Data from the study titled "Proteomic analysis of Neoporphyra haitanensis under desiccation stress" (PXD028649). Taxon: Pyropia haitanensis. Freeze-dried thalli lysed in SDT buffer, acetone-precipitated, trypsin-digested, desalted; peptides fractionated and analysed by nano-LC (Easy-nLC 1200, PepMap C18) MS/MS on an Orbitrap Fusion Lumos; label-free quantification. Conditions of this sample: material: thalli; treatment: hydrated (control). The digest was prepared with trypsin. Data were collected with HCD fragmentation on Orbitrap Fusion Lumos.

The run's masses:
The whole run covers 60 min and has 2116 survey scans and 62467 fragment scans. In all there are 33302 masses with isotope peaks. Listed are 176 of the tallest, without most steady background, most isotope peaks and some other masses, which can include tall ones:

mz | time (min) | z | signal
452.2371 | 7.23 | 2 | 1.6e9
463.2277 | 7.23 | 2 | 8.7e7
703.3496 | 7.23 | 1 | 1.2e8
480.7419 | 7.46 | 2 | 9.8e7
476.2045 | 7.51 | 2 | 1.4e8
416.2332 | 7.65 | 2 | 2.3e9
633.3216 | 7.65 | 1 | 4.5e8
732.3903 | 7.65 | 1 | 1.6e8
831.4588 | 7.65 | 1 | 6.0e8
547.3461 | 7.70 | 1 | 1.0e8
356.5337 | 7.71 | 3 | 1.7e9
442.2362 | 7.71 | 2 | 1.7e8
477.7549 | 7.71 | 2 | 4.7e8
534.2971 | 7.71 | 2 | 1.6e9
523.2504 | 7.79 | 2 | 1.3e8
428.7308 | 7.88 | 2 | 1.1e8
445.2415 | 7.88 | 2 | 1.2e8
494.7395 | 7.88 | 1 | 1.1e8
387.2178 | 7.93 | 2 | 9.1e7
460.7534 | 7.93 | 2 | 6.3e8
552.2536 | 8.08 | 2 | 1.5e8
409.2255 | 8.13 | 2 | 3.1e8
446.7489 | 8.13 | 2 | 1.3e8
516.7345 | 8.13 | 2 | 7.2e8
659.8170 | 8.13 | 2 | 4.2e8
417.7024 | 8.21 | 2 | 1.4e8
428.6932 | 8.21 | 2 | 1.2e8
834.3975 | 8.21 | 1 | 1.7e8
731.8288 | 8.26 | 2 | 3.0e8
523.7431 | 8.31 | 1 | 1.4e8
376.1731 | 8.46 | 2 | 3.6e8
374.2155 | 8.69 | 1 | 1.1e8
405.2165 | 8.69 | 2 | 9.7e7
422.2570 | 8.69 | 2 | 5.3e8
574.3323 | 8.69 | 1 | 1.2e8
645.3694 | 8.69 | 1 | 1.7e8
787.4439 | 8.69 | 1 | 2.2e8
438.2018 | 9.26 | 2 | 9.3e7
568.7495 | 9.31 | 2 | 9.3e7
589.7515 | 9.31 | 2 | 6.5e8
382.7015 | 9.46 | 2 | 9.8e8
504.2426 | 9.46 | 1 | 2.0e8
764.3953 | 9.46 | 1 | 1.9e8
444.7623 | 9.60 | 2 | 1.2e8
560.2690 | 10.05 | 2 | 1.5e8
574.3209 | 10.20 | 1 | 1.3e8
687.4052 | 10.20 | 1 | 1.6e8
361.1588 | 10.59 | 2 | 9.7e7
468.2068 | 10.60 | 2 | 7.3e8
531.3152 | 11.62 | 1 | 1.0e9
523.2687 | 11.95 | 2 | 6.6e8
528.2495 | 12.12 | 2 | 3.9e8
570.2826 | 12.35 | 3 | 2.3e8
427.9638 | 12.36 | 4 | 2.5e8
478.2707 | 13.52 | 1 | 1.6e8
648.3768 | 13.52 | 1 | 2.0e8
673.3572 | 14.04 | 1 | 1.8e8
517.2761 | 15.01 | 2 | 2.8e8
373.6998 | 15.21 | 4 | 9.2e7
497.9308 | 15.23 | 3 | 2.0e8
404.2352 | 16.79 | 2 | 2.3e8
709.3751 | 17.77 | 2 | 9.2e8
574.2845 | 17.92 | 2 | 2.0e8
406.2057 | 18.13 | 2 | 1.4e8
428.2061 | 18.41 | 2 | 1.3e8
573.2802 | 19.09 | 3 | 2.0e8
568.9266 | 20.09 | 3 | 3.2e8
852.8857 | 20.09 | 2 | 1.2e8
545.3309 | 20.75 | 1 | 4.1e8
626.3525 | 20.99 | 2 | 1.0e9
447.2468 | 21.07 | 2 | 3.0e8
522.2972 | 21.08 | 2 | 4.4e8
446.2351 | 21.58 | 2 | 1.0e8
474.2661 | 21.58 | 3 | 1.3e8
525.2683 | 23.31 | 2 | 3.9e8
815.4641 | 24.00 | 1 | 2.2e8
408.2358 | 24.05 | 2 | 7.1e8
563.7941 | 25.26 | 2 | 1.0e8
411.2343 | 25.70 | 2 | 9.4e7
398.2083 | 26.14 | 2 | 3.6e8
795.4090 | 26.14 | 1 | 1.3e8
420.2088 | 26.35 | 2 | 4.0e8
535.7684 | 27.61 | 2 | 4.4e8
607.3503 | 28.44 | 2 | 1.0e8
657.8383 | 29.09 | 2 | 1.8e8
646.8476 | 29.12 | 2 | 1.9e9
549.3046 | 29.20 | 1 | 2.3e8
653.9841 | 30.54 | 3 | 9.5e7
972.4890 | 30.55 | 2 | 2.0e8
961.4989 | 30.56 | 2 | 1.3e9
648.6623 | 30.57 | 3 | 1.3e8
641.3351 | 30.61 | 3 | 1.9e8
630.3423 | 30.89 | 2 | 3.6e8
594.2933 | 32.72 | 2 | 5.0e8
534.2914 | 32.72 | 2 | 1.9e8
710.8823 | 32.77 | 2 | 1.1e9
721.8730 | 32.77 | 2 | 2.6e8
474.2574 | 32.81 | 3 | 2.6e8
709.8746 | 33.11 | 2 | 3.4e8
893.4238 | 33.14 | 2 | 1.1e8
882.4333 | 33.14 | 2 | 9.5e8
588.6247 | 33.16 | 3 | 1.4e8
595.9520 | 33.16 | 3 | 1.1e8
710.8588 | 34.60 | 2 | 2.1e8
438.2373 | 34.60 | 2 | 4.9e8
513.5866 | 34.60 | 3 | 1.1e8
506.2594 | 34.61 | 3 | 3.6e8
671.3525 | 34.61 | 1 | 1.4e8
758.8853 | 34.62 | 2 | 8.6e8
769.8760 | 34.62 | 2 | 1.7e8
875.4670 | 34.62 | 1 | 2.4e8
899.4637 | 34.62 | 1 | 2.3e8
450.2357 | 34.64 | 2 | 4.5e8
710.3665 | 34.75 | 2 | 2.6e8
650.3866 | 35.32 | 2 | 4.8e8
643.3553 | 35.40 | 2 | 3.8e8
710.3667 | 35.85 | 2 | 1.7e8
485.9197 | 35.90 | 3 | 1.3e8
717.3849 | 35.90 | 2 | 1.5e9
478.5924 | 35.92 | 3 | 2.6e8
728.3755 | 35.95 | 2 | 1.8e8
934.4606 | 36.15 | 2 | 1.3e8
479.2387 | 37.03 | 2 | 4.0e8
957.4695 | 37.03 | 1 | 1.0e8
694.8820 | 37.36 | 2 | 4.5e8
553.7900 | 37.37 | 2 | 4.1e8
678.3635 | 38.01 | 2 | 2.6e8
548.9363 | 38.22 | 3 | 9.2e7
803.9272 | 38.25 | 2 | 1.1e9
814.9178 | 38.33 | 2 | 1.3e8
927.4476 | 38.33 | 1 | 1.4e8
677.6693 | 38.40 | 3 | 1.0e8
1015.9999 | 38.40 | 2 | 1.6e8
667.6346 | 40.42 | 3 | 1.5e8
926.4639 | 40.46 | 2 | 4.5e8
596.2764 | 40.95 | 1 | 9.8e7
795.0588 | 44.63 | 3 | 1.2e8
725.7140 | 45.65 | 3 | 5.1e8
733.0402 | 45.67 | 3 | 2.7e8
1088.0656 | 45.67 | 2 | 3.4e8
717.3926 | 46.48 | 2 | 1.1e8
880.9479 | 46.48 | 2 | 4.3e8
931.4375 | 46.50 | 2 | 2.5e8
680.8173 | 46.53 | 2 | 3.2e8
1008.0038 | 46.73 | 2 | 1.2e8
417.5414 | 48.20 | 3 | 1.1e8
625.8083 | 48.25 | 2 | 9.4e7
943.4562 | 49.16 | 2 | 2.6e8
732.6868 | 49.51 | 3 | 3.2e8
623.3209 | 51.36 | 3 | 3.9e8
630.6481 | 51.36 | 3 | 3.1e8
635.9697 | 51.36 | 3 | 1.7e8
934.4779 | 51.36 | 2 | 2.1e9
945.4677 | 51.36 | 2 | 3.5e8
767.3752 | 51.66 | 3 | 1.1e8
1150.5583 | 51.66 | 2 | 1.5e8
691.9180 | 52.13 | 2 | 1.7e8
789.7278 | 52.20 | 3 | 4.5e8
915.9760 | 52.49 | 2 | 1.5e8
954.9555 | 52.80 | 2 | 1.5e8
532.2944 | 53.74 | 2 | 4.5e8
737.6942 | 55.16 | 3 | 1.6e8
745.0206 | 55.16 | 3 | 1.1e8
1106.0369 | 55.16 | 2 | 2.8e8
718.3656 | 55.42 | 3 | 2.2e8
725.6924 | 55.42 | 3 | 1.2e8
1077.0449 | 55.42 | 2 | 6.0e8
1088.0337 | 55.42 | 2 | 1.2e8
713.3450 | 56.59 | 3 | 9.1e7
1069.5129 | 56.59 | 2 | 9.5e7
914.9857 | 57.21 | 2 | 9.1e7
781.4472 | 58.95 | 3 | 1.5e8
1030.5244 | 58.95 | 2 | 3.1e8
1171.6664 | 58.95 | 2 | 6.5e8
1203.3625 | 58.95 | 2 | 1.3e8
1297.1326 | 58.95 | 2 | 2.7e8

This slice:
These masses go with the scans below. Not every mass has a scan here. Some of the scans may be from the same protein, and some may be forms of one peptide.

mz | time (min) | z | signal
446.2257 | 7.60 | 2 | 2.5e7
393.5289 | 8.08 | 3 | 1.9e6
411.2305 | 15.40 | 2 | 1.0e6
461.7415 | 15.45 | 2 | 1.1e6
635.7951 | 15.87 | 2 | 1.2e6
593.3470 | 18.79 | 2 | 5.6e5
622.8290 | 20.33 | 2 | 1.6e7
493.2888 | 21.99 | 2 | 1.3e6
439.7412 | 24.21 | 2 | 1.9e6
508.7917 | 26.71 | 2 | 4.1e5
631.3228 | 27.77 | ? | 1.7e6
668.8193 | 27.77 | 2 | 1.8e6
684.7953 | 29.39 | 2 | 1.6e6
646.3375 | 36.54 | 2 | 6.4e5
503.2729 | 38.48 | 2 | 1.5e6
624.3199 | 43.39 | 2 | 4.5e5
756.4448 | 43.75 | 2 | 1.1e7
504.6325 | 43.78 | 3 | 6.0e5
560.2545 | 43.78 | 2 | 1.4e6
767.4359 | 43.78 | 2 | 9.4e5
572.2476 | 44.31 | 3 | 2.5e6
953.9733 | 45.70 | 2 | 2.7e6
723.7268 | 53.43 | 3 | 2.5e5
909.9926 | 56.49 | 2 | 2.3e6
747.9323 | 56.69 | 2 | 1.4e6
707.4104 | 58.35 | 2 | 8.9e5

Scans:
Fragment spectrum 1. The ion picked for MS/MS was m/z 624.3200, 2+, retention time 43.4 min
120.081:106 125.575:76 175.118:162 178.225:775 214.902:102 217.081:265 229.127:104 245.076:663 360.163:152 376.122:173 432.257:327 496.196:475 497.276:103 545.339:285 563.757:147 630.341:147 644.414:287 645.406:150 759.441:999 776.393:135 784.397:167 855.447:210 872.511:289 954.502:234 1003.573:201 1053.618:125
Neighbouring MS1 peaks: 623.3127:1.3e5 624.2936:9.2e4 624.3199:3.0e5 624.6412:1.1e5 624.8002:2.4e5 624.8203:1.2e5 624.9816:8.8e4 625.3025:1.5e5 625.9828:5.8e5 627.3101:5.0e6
Fragment ions:
175.12: y1
432.26: y4
545.34: y5
644.41: y6
759.44: y7
872.51: y8
1003.57: y9
245.08: b2
376.12: b3
217.08: a2
Sequence: DEMIDVIGVTR - 99%
Protein: Uncharacterized protein (I4F81_005232, A0ACC3BXK9, Pyropia yezoensis)

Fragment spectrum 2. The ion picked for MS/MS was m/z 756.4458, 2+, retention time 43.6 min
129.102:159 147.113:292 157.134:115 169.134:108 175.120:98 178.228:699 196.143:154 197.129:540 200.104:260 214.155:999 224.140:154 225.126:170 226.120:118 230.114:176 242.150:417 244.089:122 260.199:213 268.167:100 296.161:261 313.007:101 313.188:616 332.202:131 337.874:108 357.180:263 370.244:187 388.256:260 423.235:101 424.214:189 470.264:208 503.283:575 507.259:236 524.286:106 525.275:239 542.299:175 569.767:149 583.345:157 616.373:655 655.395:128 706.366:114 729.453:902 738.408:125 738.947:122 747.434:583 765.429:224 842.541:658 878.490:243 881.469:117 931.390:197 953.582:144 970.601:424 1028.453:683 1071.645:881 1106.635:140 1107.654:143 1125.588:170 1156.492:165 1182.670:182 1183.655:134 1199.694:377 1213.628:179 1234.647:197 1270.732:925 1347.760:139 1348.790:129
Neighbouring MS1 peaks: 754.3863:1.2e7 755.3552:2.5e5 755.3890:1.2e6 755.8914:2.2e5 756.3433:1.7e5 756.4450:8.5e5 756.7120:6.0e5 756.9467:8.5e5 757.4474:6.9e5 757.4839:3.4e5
Fragment ions:
147.11: y1
260.20: y2
388.26: y3
503.28: y4
616.37: y5
729.45: y6
842.54: y7
970.60: y8
1071.65: y9
1199.69: y10
1270.73: y11
242.15: b2
313.19: b3
542.30: b5
129.10: y1-H2O
370.24: y3-H2O
953.58: y8-NH3
1182.67: y10-NH3
224.14: b2-H2O
225.13: b2-NH3
296.16: b3-NH3
423.24: b4-H2O
424.21: b4-NH3
524.29: b5-H2O
525.28: b5-NH3
765.43: b7-H2O
1106.64: b10-H2O
1347.76: b12-H2O
214.16: a2
747.43: precursor-H2O^2+
200.10: internal-AQ
230.11: internal-QT
357.18: internal-IDQ
470.26: internal-IIDQ
Sequence: QLAQTQIIIDQIK - 99%
Protein: ATP synthase subunit b, chloroplastic (atpF, Q1XDP3, Pyropia yezoensis)

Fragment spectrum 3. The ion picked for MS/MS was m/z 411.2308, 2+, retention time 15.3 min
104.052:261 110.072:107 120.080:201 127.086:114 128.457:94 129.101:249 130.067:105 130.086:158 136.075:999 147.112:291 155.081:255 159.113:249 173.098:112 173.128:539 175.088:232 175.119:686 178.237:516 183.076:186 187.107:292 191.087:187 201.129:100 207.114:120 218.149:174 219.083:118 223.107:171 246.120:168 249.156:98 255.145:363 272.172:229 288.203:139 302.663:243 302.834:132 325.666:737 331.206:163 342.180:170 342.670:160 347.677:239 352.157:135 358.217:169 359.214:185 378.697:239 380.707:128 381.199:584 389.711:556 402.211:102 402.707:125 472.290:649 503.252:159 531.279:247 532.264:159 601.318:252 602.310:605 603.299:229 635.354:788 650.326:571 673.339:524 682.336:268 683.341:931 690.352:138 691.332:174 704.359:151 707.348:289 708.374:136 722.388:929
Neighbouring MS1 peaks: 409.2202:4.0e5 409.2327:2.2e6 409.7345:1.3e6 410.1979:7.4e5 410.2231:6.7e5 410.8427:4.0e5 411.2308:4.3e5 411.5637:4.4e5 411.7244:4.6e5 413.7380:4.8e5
Fragment ions:
175.12: y1
272.17: y2
472.29: y4
635.35: y5
722.39: y6
187.11: b2
255.15: y2-NH3
159.11: a2
136.08: Y immonium
Sequence: VSYTVPR - 95%
Protein: Uncharacterized protein (I4F81_005232, A0ACC3BXK9, Pyropia yezoensis)

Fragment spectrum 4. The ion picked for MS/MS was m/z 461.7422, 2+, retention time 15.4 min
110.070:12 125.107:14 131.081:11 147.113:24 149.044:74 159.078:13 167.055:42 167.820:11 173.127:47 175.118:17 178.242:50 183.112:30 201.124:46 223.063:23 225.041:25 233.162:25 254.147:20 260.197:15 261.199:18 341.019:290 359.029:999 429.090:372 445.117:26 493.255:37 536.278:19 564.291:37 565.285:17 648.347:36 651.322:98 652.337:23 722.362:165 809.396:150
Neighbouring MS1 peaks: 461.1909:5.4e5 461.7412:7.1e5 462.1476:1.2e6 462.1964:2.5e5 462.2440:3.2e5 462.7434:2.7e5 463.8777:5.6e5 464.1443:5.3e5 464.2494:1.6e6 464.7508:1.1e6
Fragment ions:
175.12: y1
493.26: y4
564.29: y5
651.32: y6
722.36: y7
809.40: y8
201.12: b2
183.11: b2-H2O
254.15: b3-H2O
173.13: a2
Sequence: LSASANFGR - 99%
Protein: Uncharacterized protein (I4F81_010924, A0ACC3CF97, Pyropia yezoensis)

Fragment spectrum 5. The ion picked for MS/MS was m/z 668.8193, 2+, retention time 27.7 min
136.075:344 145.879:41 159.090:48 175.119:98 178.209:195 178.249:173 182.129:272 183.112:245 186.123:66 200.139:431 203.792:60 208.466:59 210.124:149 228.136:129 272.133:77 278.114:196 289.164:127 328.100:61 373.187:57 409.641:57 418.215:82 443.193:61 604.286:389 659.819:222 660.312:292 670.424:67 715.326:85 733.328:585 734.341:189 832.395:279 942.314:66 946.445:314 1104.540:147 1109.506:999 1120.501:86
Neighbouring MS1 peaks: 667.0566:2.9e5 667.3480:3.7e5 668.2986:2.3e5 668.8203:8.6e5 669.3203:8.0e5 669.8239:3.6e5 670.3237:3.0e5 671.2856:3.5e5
Fragment ions:
175.12: y1
289.16: y2
604.29: y4
733.33: y5
832.40: y6
946.45: y7
1109.51: y8
228.14: b2
272.13: y2-NH3
715.33: y5-H2O
210.12: b2-H2O
373.19: b3-H2O
200.14: a2
659.82: precursor-H2O^2+
660.31: precursor-NH3^2+
278.11: internal-YN
136.08: Y immonium
159.09: W immonium
Sequence: QVYNVEWENR - 99%
Protein: Uncharacterized protein (I4F81_010924, A0ACC3CF97, Pyropia yezoensis)

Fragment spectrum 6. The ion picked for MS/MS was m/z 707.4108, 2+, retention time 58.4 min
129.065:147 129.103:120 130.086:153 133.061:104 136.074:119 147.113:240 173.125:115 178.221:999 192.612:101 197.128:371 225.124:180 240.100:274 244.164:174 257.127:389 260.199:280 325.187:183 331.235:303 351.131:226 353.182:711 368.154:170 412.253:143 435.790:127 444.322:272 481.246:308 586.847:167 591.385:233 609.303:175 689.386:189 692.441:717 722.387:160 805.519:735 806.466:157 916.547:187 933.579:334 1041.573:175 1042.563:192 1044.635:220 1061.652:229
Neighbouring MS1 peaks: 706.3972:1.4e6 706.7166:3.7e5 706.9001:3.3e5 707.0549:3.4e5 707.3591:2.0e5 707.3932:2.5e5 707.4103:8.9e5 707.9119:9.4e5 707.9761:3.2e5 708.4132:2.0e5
Fragment ions:
147.11: y1
260.20: y2
331.24: y3
444.32: y4
591.39: y5
692.44: y6
805.52: y7
933.58: y8
1061.65: y9
225.12: b2
353.18: b3
481.25: b4
609.30: b5
722.39: b6
129.10: y1-H2O
130.09: y1-NH3
916.55: y8-NH3
586.85: y10-NH3^2+
197.13: a2
325.19: a3
257.13: internal-QQ
Sequence: [-17.0265]-QIQQQITFLALK - 99%
Protein: ATP synthase subunit b, chloroplastic (atpF, Q1XDP3, Pyropia yezoensis)

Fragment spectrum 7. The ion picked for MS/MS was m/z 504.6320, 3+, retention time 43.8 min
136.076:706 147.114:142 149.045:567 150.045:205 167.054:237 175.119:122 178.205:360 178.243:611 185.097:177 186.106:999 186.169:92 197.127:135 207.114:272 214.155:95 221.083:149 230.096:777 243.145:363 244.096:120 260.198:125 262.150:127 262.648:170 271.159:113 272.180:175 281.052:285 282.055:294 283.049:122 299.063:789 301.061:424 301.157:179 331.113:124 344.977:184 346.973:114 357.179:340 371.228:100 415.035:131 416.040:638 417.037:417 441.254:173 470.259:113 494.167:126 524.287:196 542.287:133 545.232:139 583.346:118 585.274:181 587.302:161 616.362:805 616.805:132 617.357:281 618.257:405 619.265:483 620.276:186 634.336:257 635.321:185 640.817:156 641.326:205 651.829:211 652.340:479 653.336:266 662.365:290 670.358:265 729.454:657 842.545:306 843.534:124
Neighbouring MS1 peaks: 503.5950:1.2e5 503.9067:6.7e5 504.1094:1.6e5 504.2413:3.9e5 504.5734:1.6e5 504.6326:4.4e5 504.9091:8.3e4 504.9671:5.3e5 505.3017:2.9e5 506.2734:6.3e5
The same neutral mass as scan 2, at another charge and at about the same time. The peaks in common include that scan's b5, y1, y2, y5, y6 and y7.
Fragment ions:
147.11: y1
260.20: y2
616.36: y5
729.45: y6
842.55: y7
441.25: b4
542.29: b5
670.36: b6
371.23: y3-NH3
243.15: y4-H2O^2+
524.29: b5-H2O
652.34: b6-H2O
653.34: b6-NH3
214.16: a2
357.18: internal-IDQ
Sequence: QLAQTQIIIDQIK - 98%
Protein: ATP synthase subunit b, chloroplastic (atpF, Q1XDP3, Pyropia yezoensis)

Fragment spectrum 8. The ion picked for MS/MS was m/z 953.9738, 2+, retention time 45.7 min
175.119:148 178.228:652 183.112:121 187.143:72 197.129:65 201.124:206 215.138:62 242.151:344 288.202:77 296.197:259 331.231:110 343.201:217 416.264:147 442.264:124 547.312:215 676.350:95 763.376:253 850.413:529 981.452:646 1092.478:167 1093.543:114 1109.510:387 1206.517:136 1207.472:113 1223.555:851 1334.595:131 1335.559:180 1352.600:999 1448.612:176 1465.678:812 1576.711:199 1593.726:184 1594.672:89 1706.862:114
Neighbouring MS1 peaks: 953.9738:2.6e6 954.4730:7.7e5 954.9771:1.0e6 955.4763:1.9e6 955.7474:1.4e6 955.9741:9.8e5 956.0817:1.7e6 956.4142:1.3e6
Fragment ions:
175.12: y1
288.20: y2
416.26: y3
547.31: y4
676.35: y5
763.38: y6
850.41: y7
981.45: y8
1109.51: y9
1223.56: y10
1352.60: y11
1465.68: y12
1593.73: y13
201.12: b2
442.26: b4
1092.48: y9-NH3
1206.52: y10-NH3
1334.60: y11-H2O
1335.56: y11-NH3
1576.71: y13-NH3
183.11: b2-H2O
296.20: b3-H2O
187.14: internal-TL-CO
197.13: internal-TL-H2O
215.14: internal-TL
242.15: internal-LQ
343.20: internal-TLQ
Sequence: VTLQLENQMSSEMQLR - 99%
Protein: ATP synthase subunit b, chloroplastic (atpF, Q1XDP3, Pyropia yezoensis)

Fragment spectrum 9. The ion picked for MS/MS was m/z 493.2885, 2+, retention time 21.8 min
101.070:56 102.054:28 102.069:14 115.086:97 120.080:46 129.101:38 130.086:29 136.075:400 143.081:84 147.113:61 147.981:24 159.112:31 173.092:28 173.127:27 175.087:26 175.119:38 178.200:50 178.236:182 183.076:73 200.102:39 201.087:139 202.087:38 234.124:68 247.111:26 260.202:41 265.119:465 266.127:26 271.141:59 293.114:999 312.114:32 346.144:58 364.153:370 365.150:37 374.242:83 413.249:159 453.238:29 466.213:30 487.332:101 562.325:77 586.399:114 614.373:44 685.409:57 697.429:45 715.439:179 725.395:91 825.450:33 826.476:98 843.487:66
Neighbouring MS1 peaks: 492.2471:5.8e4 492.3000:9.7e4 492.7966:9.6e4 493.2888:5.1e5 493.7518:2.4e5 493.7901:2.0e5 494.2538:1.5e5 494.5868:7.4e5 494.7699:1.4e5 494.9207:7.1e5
Fragment ions:
147.11: y1
260.20: y2
374.24: y3
487.33: y4
586.40: y5
715.44: y6
843.49: y7
143.08: b2
271.14: b3
129.10: y1-H2O
130.09: y1-NH3
697.43: y6-H2O
826.48: y7-NH3
413.25: y7-H2O^2+
115.09: a2
101.07: Q immonium
102.05: E immonium
Sequence: AAQEVINLK - 99%
Protein: Uncharacterized protein (I4F81_005232, A0ACC3BXK9, Pyropia yezoensis)

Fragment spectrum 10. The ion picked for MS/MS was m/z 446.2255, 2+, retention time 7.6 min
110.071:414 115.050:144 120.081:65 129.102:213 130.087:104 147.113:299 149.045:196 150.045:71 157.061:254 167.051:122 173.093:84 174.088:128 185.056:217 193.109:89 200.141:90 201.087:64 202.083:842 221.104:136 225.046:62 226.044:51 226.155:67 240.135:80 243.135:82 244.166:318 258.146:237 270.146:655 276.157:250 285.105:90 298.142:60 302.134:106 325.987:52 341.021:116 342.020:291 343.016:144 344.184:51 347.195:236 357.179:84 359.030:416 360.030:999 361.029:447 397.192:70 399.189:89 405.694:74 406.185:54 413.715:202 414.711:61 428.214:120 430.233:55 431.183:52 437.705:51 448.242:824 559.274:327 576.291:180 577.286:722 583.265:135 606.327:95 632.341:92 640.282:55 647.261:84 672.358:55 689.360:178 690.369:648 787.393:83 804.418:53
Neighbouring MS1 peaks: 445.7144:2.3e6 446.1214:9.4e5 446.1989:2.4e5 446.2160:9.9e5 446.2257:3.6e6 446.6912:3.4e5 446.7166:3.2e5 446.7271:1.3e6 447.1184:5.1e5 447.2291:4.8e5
Fragment ions:
147.11: y1
276.16: y2
347.20: y3
448.24: y4
577.29: y5
690.37: y6
804.42: y7
202.08: b2
129.10: y1-H2O
130.09: y1-NH3
258.15: y2-H2O
430.23: y4-H2O
559.27: y5-H2O
672.36: y6-H2O
787.39: y7-NH3
185.06: b2-NH3
298.14: b3-NH3
174.09: a2
173.09: internal-TA
201.09: internal-AE
243.14: internal-IE
302.13: internal-ETA
344.18: internal-IET
357.18: internal-NIE
Sequence: SNIETAEK - 99%
Protein: ATP synthase subunit b, chloroplastic (atpF, Q1XDP3, Pyropia yezoensis)

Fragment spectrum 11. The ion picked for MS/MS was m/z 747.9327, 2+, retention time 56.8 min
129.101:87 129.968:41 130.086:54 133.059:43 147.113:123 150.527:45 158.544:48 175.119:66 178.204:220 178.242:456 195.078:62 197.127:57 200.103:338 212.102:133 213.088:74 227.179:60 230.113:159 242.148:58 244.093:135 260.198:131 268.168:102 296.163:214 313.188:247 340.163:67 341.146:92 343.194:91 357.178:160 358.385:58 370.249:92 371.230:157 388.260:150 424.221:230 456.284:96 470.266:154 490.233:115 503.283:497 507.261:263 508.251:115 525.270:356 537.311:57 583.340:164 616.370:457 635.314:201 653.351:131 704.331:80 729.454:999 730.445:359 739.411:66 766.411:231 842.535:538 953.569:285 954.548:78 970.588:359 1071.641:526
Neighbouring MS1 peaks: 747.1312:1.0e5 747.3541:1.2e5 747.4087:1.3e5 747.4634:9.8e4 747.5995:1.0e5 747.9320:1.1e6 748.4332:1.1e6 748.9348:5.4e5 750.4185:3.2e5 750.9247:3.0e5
Relative to scan 7, this peptide measures about 17.02 Da lighter. The peaks in common include that scan's y1, y2, y5, y6 and y7. Moved by the same mass: scan 7's b4 to 424.22, b5 to 525.27.
Fragment ions:
147.11: y1
260.20: y2
388.26: y3
503.28: y4
616.37: y5
729.45: y6
842.54: y7
970.59: y8
1071.64: y9
296.16: b3
424.22: b4
525.27: b5
766.41: b7
129.10: y1-H2O
130.09: y1-NH3
370.25: y3-H2O
371.23: y3-NH3
953.57: y8-NH3
507.26: b5-H2O
635.31: b6-H2O
197.13: a2
268.17: a3
739.41: precursor-NH3^2+
200.10: internal-AQ
212.10: internal-QT-H2O
230.11: internal-QT
244.09: internal-DQ
313.19: internal-LAQ
357.18: internal-IDQ
456.28: internal-TQII
470.27: internal-IIDQ
Sequence: [-17.0265]-QLAQTQIIIDQIK - 99%
Protein: ATP synthase subunit b, chloroplastic (atpF, Q1XDP3, Pyropia yezoensis)

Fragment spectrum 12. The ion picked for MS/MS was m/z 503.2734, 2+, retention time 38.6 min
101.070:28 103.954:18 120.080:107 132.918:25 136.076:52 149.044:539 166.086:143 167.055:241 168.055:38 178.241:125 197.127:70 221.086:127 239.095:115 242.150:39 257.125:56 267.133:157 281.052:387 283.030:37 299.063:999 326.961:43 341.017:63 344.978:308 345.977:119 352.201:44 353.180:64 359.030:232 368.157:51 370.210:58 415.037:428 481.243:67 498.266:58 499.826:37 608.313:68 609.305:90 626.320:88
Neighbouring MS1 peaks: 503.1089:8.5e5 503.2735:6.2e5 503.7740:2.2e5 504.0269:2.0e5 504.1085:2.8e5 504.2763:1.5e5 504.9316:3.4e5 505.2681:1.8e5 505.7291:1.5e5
Fragment ions:
166.09: y1
267.13: y2
242.15: b2
370.21: b3
498.27: b4
626.32: b5
352.20: b3-H2O
353.18: b3-NH3
481.24: b4-NH3
608.31: b5-H2O
609.31: b5-NH3
101.07: a1
120.08: F immonium
Sequence: QIQQQITF - 99%
Protein: ATP synthase subunit b, chloroplastic (atpF, Q1XDP3, Pyropia yezoensis)

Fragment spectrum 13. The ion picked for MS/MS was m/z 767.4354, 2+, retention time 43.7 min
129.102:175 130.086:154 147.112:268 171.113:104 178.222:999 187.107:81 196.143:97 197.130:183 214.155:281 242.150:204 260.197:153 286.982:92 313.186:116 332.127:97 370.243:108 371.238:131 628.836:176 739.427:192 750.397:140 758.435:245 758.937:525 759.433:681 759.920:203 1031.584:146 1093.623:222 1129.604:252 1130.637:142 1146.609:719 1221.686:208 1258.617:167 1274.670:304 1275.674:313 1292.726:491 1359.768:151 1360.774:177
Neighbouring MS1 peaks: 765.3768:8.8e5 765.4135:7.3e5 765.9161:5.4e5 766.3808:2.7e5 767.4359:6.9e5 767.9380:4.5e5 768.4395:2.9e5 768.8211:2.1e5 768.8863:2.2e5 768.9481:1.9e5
Against scan 2, the neutral mass is about 21.98 Da heavier. The peaks in common include scan 2's b2, b3, y1 and y2. Moved by the same mass: scan 2's y9 to 1093.62, y10 to 1221.69, y11 to 1292.73.
Fragment ions:
147.11: y1
260.20: y2
1093.62: y9
1221.69: y10
1292.73: y11
242.15: b2
313.19: b3
1146.61: b10
1274.67: b11
129.10: y1-H2O
130.09: y1-NH3
370.24: y3-H2O
214.16: a2
758.44: precursor-H2O^2+
1275.67: b11 iso1
Sequence: QLAQTQIIIDQIK plus a sodium ion in place of a proton (+21.982 Da), site not determined - 90%
Protein: ATP synthase subunit b, chloroplastic (atpF, Q1XDP3, Pyropia yezoensis)

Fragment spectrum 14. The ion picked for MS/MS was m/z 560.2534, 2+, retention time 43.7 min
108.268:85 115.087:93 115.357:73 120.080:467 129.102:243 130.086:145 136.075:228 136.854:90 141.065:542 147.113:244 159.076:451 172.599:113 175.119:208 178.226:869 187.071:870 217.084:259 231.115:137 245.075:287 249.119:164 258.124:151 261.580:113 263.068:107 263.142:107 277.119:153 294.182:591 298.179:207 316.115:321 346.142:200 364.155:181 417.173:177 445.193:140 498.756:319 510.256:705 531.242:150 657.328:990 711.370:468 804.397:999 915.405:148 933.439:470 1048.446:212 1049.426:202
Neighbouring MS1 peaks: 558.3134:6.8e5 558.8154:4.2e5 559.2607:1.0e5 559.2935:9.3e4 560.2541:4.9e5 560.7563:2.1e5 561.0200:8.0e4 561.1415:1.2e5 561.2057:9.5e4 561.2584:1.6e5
Fragment ions: no assignments
Sequence: no peptide assigned

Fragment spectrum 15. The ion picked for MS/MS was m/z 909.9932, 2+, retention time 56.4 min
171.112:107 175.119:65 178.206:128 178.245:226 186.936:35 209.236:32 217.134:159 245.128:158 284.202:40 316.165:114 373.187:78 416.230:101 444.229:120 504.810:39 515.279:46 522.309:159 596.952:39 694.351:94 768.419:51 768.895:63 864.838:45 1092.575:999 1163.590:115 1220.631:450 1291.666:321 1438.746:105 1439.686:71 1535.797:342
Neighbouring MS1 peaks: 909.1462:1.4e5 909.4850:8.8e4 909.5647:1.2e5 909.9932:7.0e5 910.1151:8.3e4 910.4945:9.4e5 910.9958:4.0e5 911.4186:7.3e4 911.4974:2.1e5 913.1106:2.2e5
Fragment ions:
175.12: y1
522.31: y4
694.35: y6
1092.58: y10
1163.59: y11
1220.63: y12
1291.67: y13
1438.75: y14
1535.80: y15
171.11: b2
284.20: b3
217.13: internal-PF-CO
245.13: internal-PF
316.17: internal-PFA
373.19: internal-PFAG
444.23: internal-PFAGA
Sequence: AVLPFAGAPTSLGDFTVR - 99%
Protein: Uncharacterized protein (I4F81_010924, A0ACC3CF97, Pyropia yezoensis)

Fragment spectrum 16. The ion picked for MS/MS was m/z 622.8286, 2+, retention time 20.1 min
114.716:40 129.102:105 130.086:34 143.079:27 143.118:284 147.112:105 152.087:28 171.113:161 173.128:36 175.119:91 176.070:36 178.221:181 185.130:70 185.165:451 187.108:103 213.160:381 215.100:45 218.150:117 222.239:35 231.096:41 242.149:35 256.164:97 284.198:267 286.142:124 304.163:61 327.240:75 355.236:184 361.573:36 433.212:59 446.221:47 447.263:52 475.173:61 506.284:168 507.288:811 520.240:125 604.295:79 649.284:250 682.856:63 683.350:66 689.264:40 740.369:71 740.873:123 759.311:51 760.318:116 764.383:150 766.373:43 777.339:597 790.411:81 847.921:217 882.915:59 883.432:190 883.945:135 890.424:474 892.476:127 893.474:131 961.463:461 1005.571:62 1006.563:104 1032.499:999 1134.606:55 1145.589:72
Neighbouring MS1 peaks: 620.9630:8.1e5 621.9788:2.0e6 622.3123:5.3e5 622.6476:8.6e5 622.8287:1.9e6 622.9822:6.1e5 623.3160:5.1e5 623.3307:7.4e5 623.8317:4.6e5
Fragment ions:
175.12: y1
304.16: y2
433.21: y3
520.24: y4
649.28: y5
777.34: y6
890.42: y7
961.46: y8
1032.50: y9
1145.59: y10
213.16: b2
284.20: b3
355.24: b4
760.32: y6-NH3
185.17: a2
327.24: a4
185.13: internal-LA
475.17: internal-ESEE
Sequence: VLAAIQESEER - 99%
Protein: ATP synthase subunit b, chloroplastic (atpF, Q1XDP3, Pyropia yezoensis)

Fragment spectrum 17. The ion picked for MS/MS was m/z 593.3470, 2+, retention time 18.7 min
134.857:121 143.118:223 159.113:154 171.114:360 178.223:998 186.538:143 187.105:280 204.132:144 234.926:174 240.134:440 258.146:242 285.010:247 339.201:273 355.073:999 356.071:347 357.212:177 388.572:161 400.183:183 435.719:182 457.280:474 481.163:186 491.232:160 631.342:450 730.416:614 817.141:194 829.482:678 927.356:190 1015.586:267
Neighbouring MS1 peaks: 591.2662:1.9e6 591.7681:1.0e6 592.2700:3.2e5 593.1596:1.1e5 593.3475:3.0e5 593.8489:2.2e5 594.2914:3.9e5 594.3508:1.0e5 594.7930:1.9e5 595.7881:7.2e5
Fragment ions:
204.13: y2
457.28: y5
631.34: y7
730.42: y8
829.48: y9
1015.59: y11
171.11: b2
258.15: b3
357.21: b4
187.11: y2-NH3
240.13: b3-H2O
339.20: b4-H2O
143.12: a2
Sequence: VASVVVSSPGVGK - 99%
Protein: Uncharacterized protein (I4F81_006083, A0ACC3C0A5, Pyropia yezoensis)

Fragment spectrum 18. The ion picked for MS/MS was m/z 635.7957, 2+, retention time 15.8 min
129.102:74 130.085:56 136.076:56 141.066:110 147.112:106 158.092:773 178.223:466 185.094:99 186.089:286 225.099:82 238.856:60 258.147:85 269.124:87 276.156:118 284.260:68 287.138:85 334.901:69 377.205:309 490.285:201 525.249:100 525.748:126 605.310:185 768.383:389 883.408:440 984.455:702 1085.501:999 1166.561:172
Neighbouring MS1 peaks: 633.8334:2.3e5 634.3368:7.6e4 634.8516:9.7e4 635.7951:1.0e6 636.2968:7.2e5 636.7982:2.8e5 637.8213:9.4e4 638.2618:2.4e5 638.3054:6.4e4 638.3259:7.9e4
Fragment ions:
147.11: y1
276.16: y2
377.21: y3
490.29: y4
605.31: y5
768.38: y6
883.41: y7
984.46: y8
1085.50: y9
186.09: b2
287.14: b3
129.10: y1-H2O
130.09: y1-NH3
258.15: y2-H2O
269.12: b3-H2O
158.09: a2
136.08: Y immonium
Sequence: NATTDYDLTEK - 99%
Protein: Uncharacterized protein (I4F81_005232, A0ACC3BXK9, Pyropia yezoensis)

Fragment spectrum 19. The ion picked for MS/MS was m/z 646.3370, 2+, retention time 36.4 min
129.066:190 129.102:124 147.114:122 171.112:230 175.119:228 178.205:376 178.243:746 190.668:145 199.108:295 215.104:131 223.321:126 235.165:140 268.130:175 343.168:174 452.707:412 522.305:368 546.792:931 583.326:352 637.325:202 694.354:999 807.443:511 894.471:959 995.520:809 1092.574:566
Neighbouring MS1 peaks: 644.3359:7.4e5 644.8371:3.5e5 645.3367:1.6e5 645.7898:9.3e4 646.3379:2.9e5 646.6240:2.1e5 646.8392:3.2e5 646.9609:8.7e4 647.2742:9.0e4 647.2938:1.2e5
Relative to scan 15, the neutral mass is about 527.31 Da lighter. Shared peaks include that scan's y1, y4, y6 and y10.
Fragment ions:
175.12: y1
522.31: y4
637.33: y5
694.35: y6
807.44: y7
894.47: y8
995.52: y9
1092.57: y10
546.79: y10^2+
129.07: b2
171.11: internal-LG
199.11: internal-PT
Sequence: AGAPTSLGDFTVR - 99%
Protein: Uncharacterized protein (I4F81_010924, A0ACC3CF97, Pyropia yezoensis)

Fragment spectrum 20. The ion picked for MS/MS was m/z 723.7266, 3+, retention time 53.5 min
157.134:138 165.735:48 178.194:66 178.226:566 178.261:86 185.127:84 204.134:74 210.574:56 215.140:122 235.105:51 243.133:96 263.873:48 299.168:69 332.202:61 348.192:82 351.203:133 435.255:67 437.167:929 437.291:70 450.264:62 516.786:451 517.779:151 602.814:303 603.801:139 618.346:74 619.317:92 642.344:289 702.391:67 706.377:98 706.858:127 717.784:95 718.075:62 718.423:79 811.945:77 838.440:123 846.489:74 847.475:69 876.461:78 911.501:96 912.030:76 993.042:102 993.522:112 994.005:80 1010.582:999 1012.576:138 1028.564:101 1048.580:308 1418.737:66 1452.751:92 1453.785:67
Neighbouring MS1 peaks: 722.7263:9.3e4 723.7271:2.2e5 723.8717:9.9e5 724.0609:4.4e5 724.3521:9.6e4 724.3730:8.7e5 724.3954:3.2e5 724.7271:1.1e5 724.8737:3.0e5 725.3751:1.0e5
Fragment ions:
204.13: y2
351.20: y3
450.26: y4
838.44: y8
1048.58: y10
1452.75: y13
811.95: y15^2+
911.50: y17^2+
993.04: y18^2+
185.13: b2
348.19: b3
993.52: b9
157.13: a2
Sequence: LAYAQGLFEKPISVDSVFGK - 99%
Protein: Uncharacterized protein (I4F81_005232, A0ACC3BXK9, Pyropia yezoensis)

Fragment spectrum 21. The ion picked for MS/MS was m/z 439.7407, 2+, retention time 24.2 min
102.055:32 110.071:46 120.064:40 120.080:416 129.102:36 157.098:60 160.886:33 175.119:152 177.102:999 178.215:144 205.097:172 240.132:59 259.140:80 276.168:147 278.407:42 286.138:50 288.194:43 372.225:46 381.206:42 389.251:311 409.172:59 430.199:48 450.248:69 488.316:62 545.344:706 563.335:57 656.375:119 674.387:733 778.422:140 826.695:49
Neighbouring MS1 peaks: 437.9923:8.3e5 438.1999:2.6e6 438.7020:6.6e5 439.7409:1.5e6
Fragment ions:
175.12: y1
276.17: y2
389.25: y3
488.32: y4
545.34: y5
674.39: y6
205.10: b2
259.14: y2-NH3
372.23: y3-NH3
656.38: y6-H2O
177.10: a2
129.10: internal-GV-CO
157.10: internal-GV
286.14: internal-EGV
102.06: E immonium
120.08: F immonium
Sequence: GFEGVITR - 99%
Protein: Uncharacterized protein (I4F81_005232, A0ACC3BXK9, Pyropia yezoensis)

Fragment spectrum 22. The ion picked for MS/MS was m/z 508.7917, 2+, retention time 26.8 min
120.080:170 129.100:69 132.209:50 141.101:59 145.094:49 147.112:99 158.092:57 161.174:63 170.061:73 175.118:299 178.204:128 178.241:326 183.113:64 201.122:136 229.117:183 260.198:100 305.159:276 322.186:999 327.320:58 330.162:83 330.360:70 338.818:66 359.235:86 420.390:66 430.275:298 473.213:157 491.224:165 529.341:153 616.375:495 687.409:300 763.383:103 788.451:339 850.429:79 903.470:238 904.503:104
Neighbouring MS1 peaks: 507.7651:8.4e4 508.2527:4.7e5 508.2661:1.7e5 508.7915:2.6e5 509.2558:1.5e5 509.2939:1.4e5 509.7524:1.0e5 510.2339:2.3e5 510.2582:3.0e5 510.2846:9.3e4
Fragment ions:
175.12: y1
359.24: y3
430.28: y4
529.34: y5
616.38: y6
687.41: y7
788.45: y8
903.47: y9
229.12: b2
330.16: b3
158.09: y1-NH3
201.12: a2
Sequence: LDTASVAALR - 99%
Protein: Uncharacterized protein (I4F81_012246, A0ACC3CIK8, Pyropia yezoensis)

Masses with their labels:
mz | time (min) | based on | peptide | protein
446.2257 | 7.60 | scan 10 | SNIETAEK | atpF
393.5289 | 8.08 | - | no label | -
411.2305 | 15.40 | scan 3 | VSYTVPR | Uncharacterized protein (A0ACC3BXK9)
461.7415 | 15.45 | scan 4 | LSASANFGR | Uncharacterized protein (A0ACC3CF97)
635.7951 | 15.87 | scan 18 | NATTDYDLTEK | Uncharacterized protein (A0ACC3BXK9)
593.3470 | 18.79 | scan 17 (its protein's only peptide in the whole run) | VASVVVSSPGVGK | Uncharacterized protein (A0ACC3C0A5) (rests on one peptide)
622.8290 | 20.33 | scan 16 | VLAAIQESEER | atpF
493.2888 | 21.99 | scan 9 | AAQEVINLK | Uncharacterized protein (A0ACC3BXK9)
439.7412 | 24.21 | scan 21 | GFEGVITR | Uncharacterized protein (A0ACC3BXK9)
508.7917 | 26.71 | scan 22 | LDTASVAALR | Uncharacterized protein (A0ACC3CIK8)
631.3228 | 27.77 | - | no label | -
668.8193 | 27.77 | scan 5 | QVYNVEWENR | Uncharacterized protein (A0ACC3CF97)
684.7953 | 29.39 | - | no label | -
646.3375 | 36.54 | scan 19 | AGAPTSLGDFTVR | Uncharacterized protein (A0ACC3CF97)
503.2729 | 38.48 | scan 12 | QIQQQITF | atpF
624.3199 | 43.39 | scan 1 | DEMIDVIGVTR | Uncharacterized protein (A0ACC3BXK9)
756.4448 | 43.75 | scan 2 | QLAQTQIIIDQIK | atpF
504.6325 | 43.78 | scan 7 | QLAQTQIIIDQIK | atpF
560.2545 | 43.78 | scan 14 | no label | -
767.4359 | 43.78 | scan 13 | QLAQTQIIIDQIK and a sodium ion in place of a proton (+21.982 Da), position not fixed by the fragments | atpF
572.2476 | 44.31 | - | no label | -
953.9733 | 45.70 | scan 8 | VTLQLENQMSSEMQLR | atpF
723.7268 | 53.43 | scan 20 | LAYAQGLFEKPISVDSVFGK | Uncharacterized protein (A0ACC3BXK9)
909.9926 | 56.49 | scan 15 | AVLPFAGAPTSLGDFTVR | Uncharacterized protein (A0ACC3CF97)
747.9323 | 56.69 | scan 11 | [-17.0265]-QLAQTQIIIDQIK | atpF
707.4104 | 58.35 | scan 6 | [-17.0265]-QIQQQITFLALK | atpF

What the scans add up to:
- Scans 1, 3, 9, 18, 20 and 21: 6 peptides of Uncharacterized protein (I4F81_005232, A0ACC3BXK9, Pyropia yezoensis). These scans cover residues 191-221, 224-231, 259-265, 292-302 and 348-356 of its 402 residues.
- Scans 2, 6, 7, 8, 10, 11, 12, 13 and 16: 6 peptides of ATP synthase subunit b, chloroplastic (atpF, Q1XDP3, Pyropia yezoensis). These scans cover residues 63-73, 87-99, 130-137, 142-153 and 155-170 of its 183 residues.
- Scans 4, 5, 15 and 19: 4 peptides of Uncharacterized protein (I4F81_010924, A0ACC3CF97, Pyropia yezoensis). These scans cover residues 229-247 and 257-274 of its 279 residues.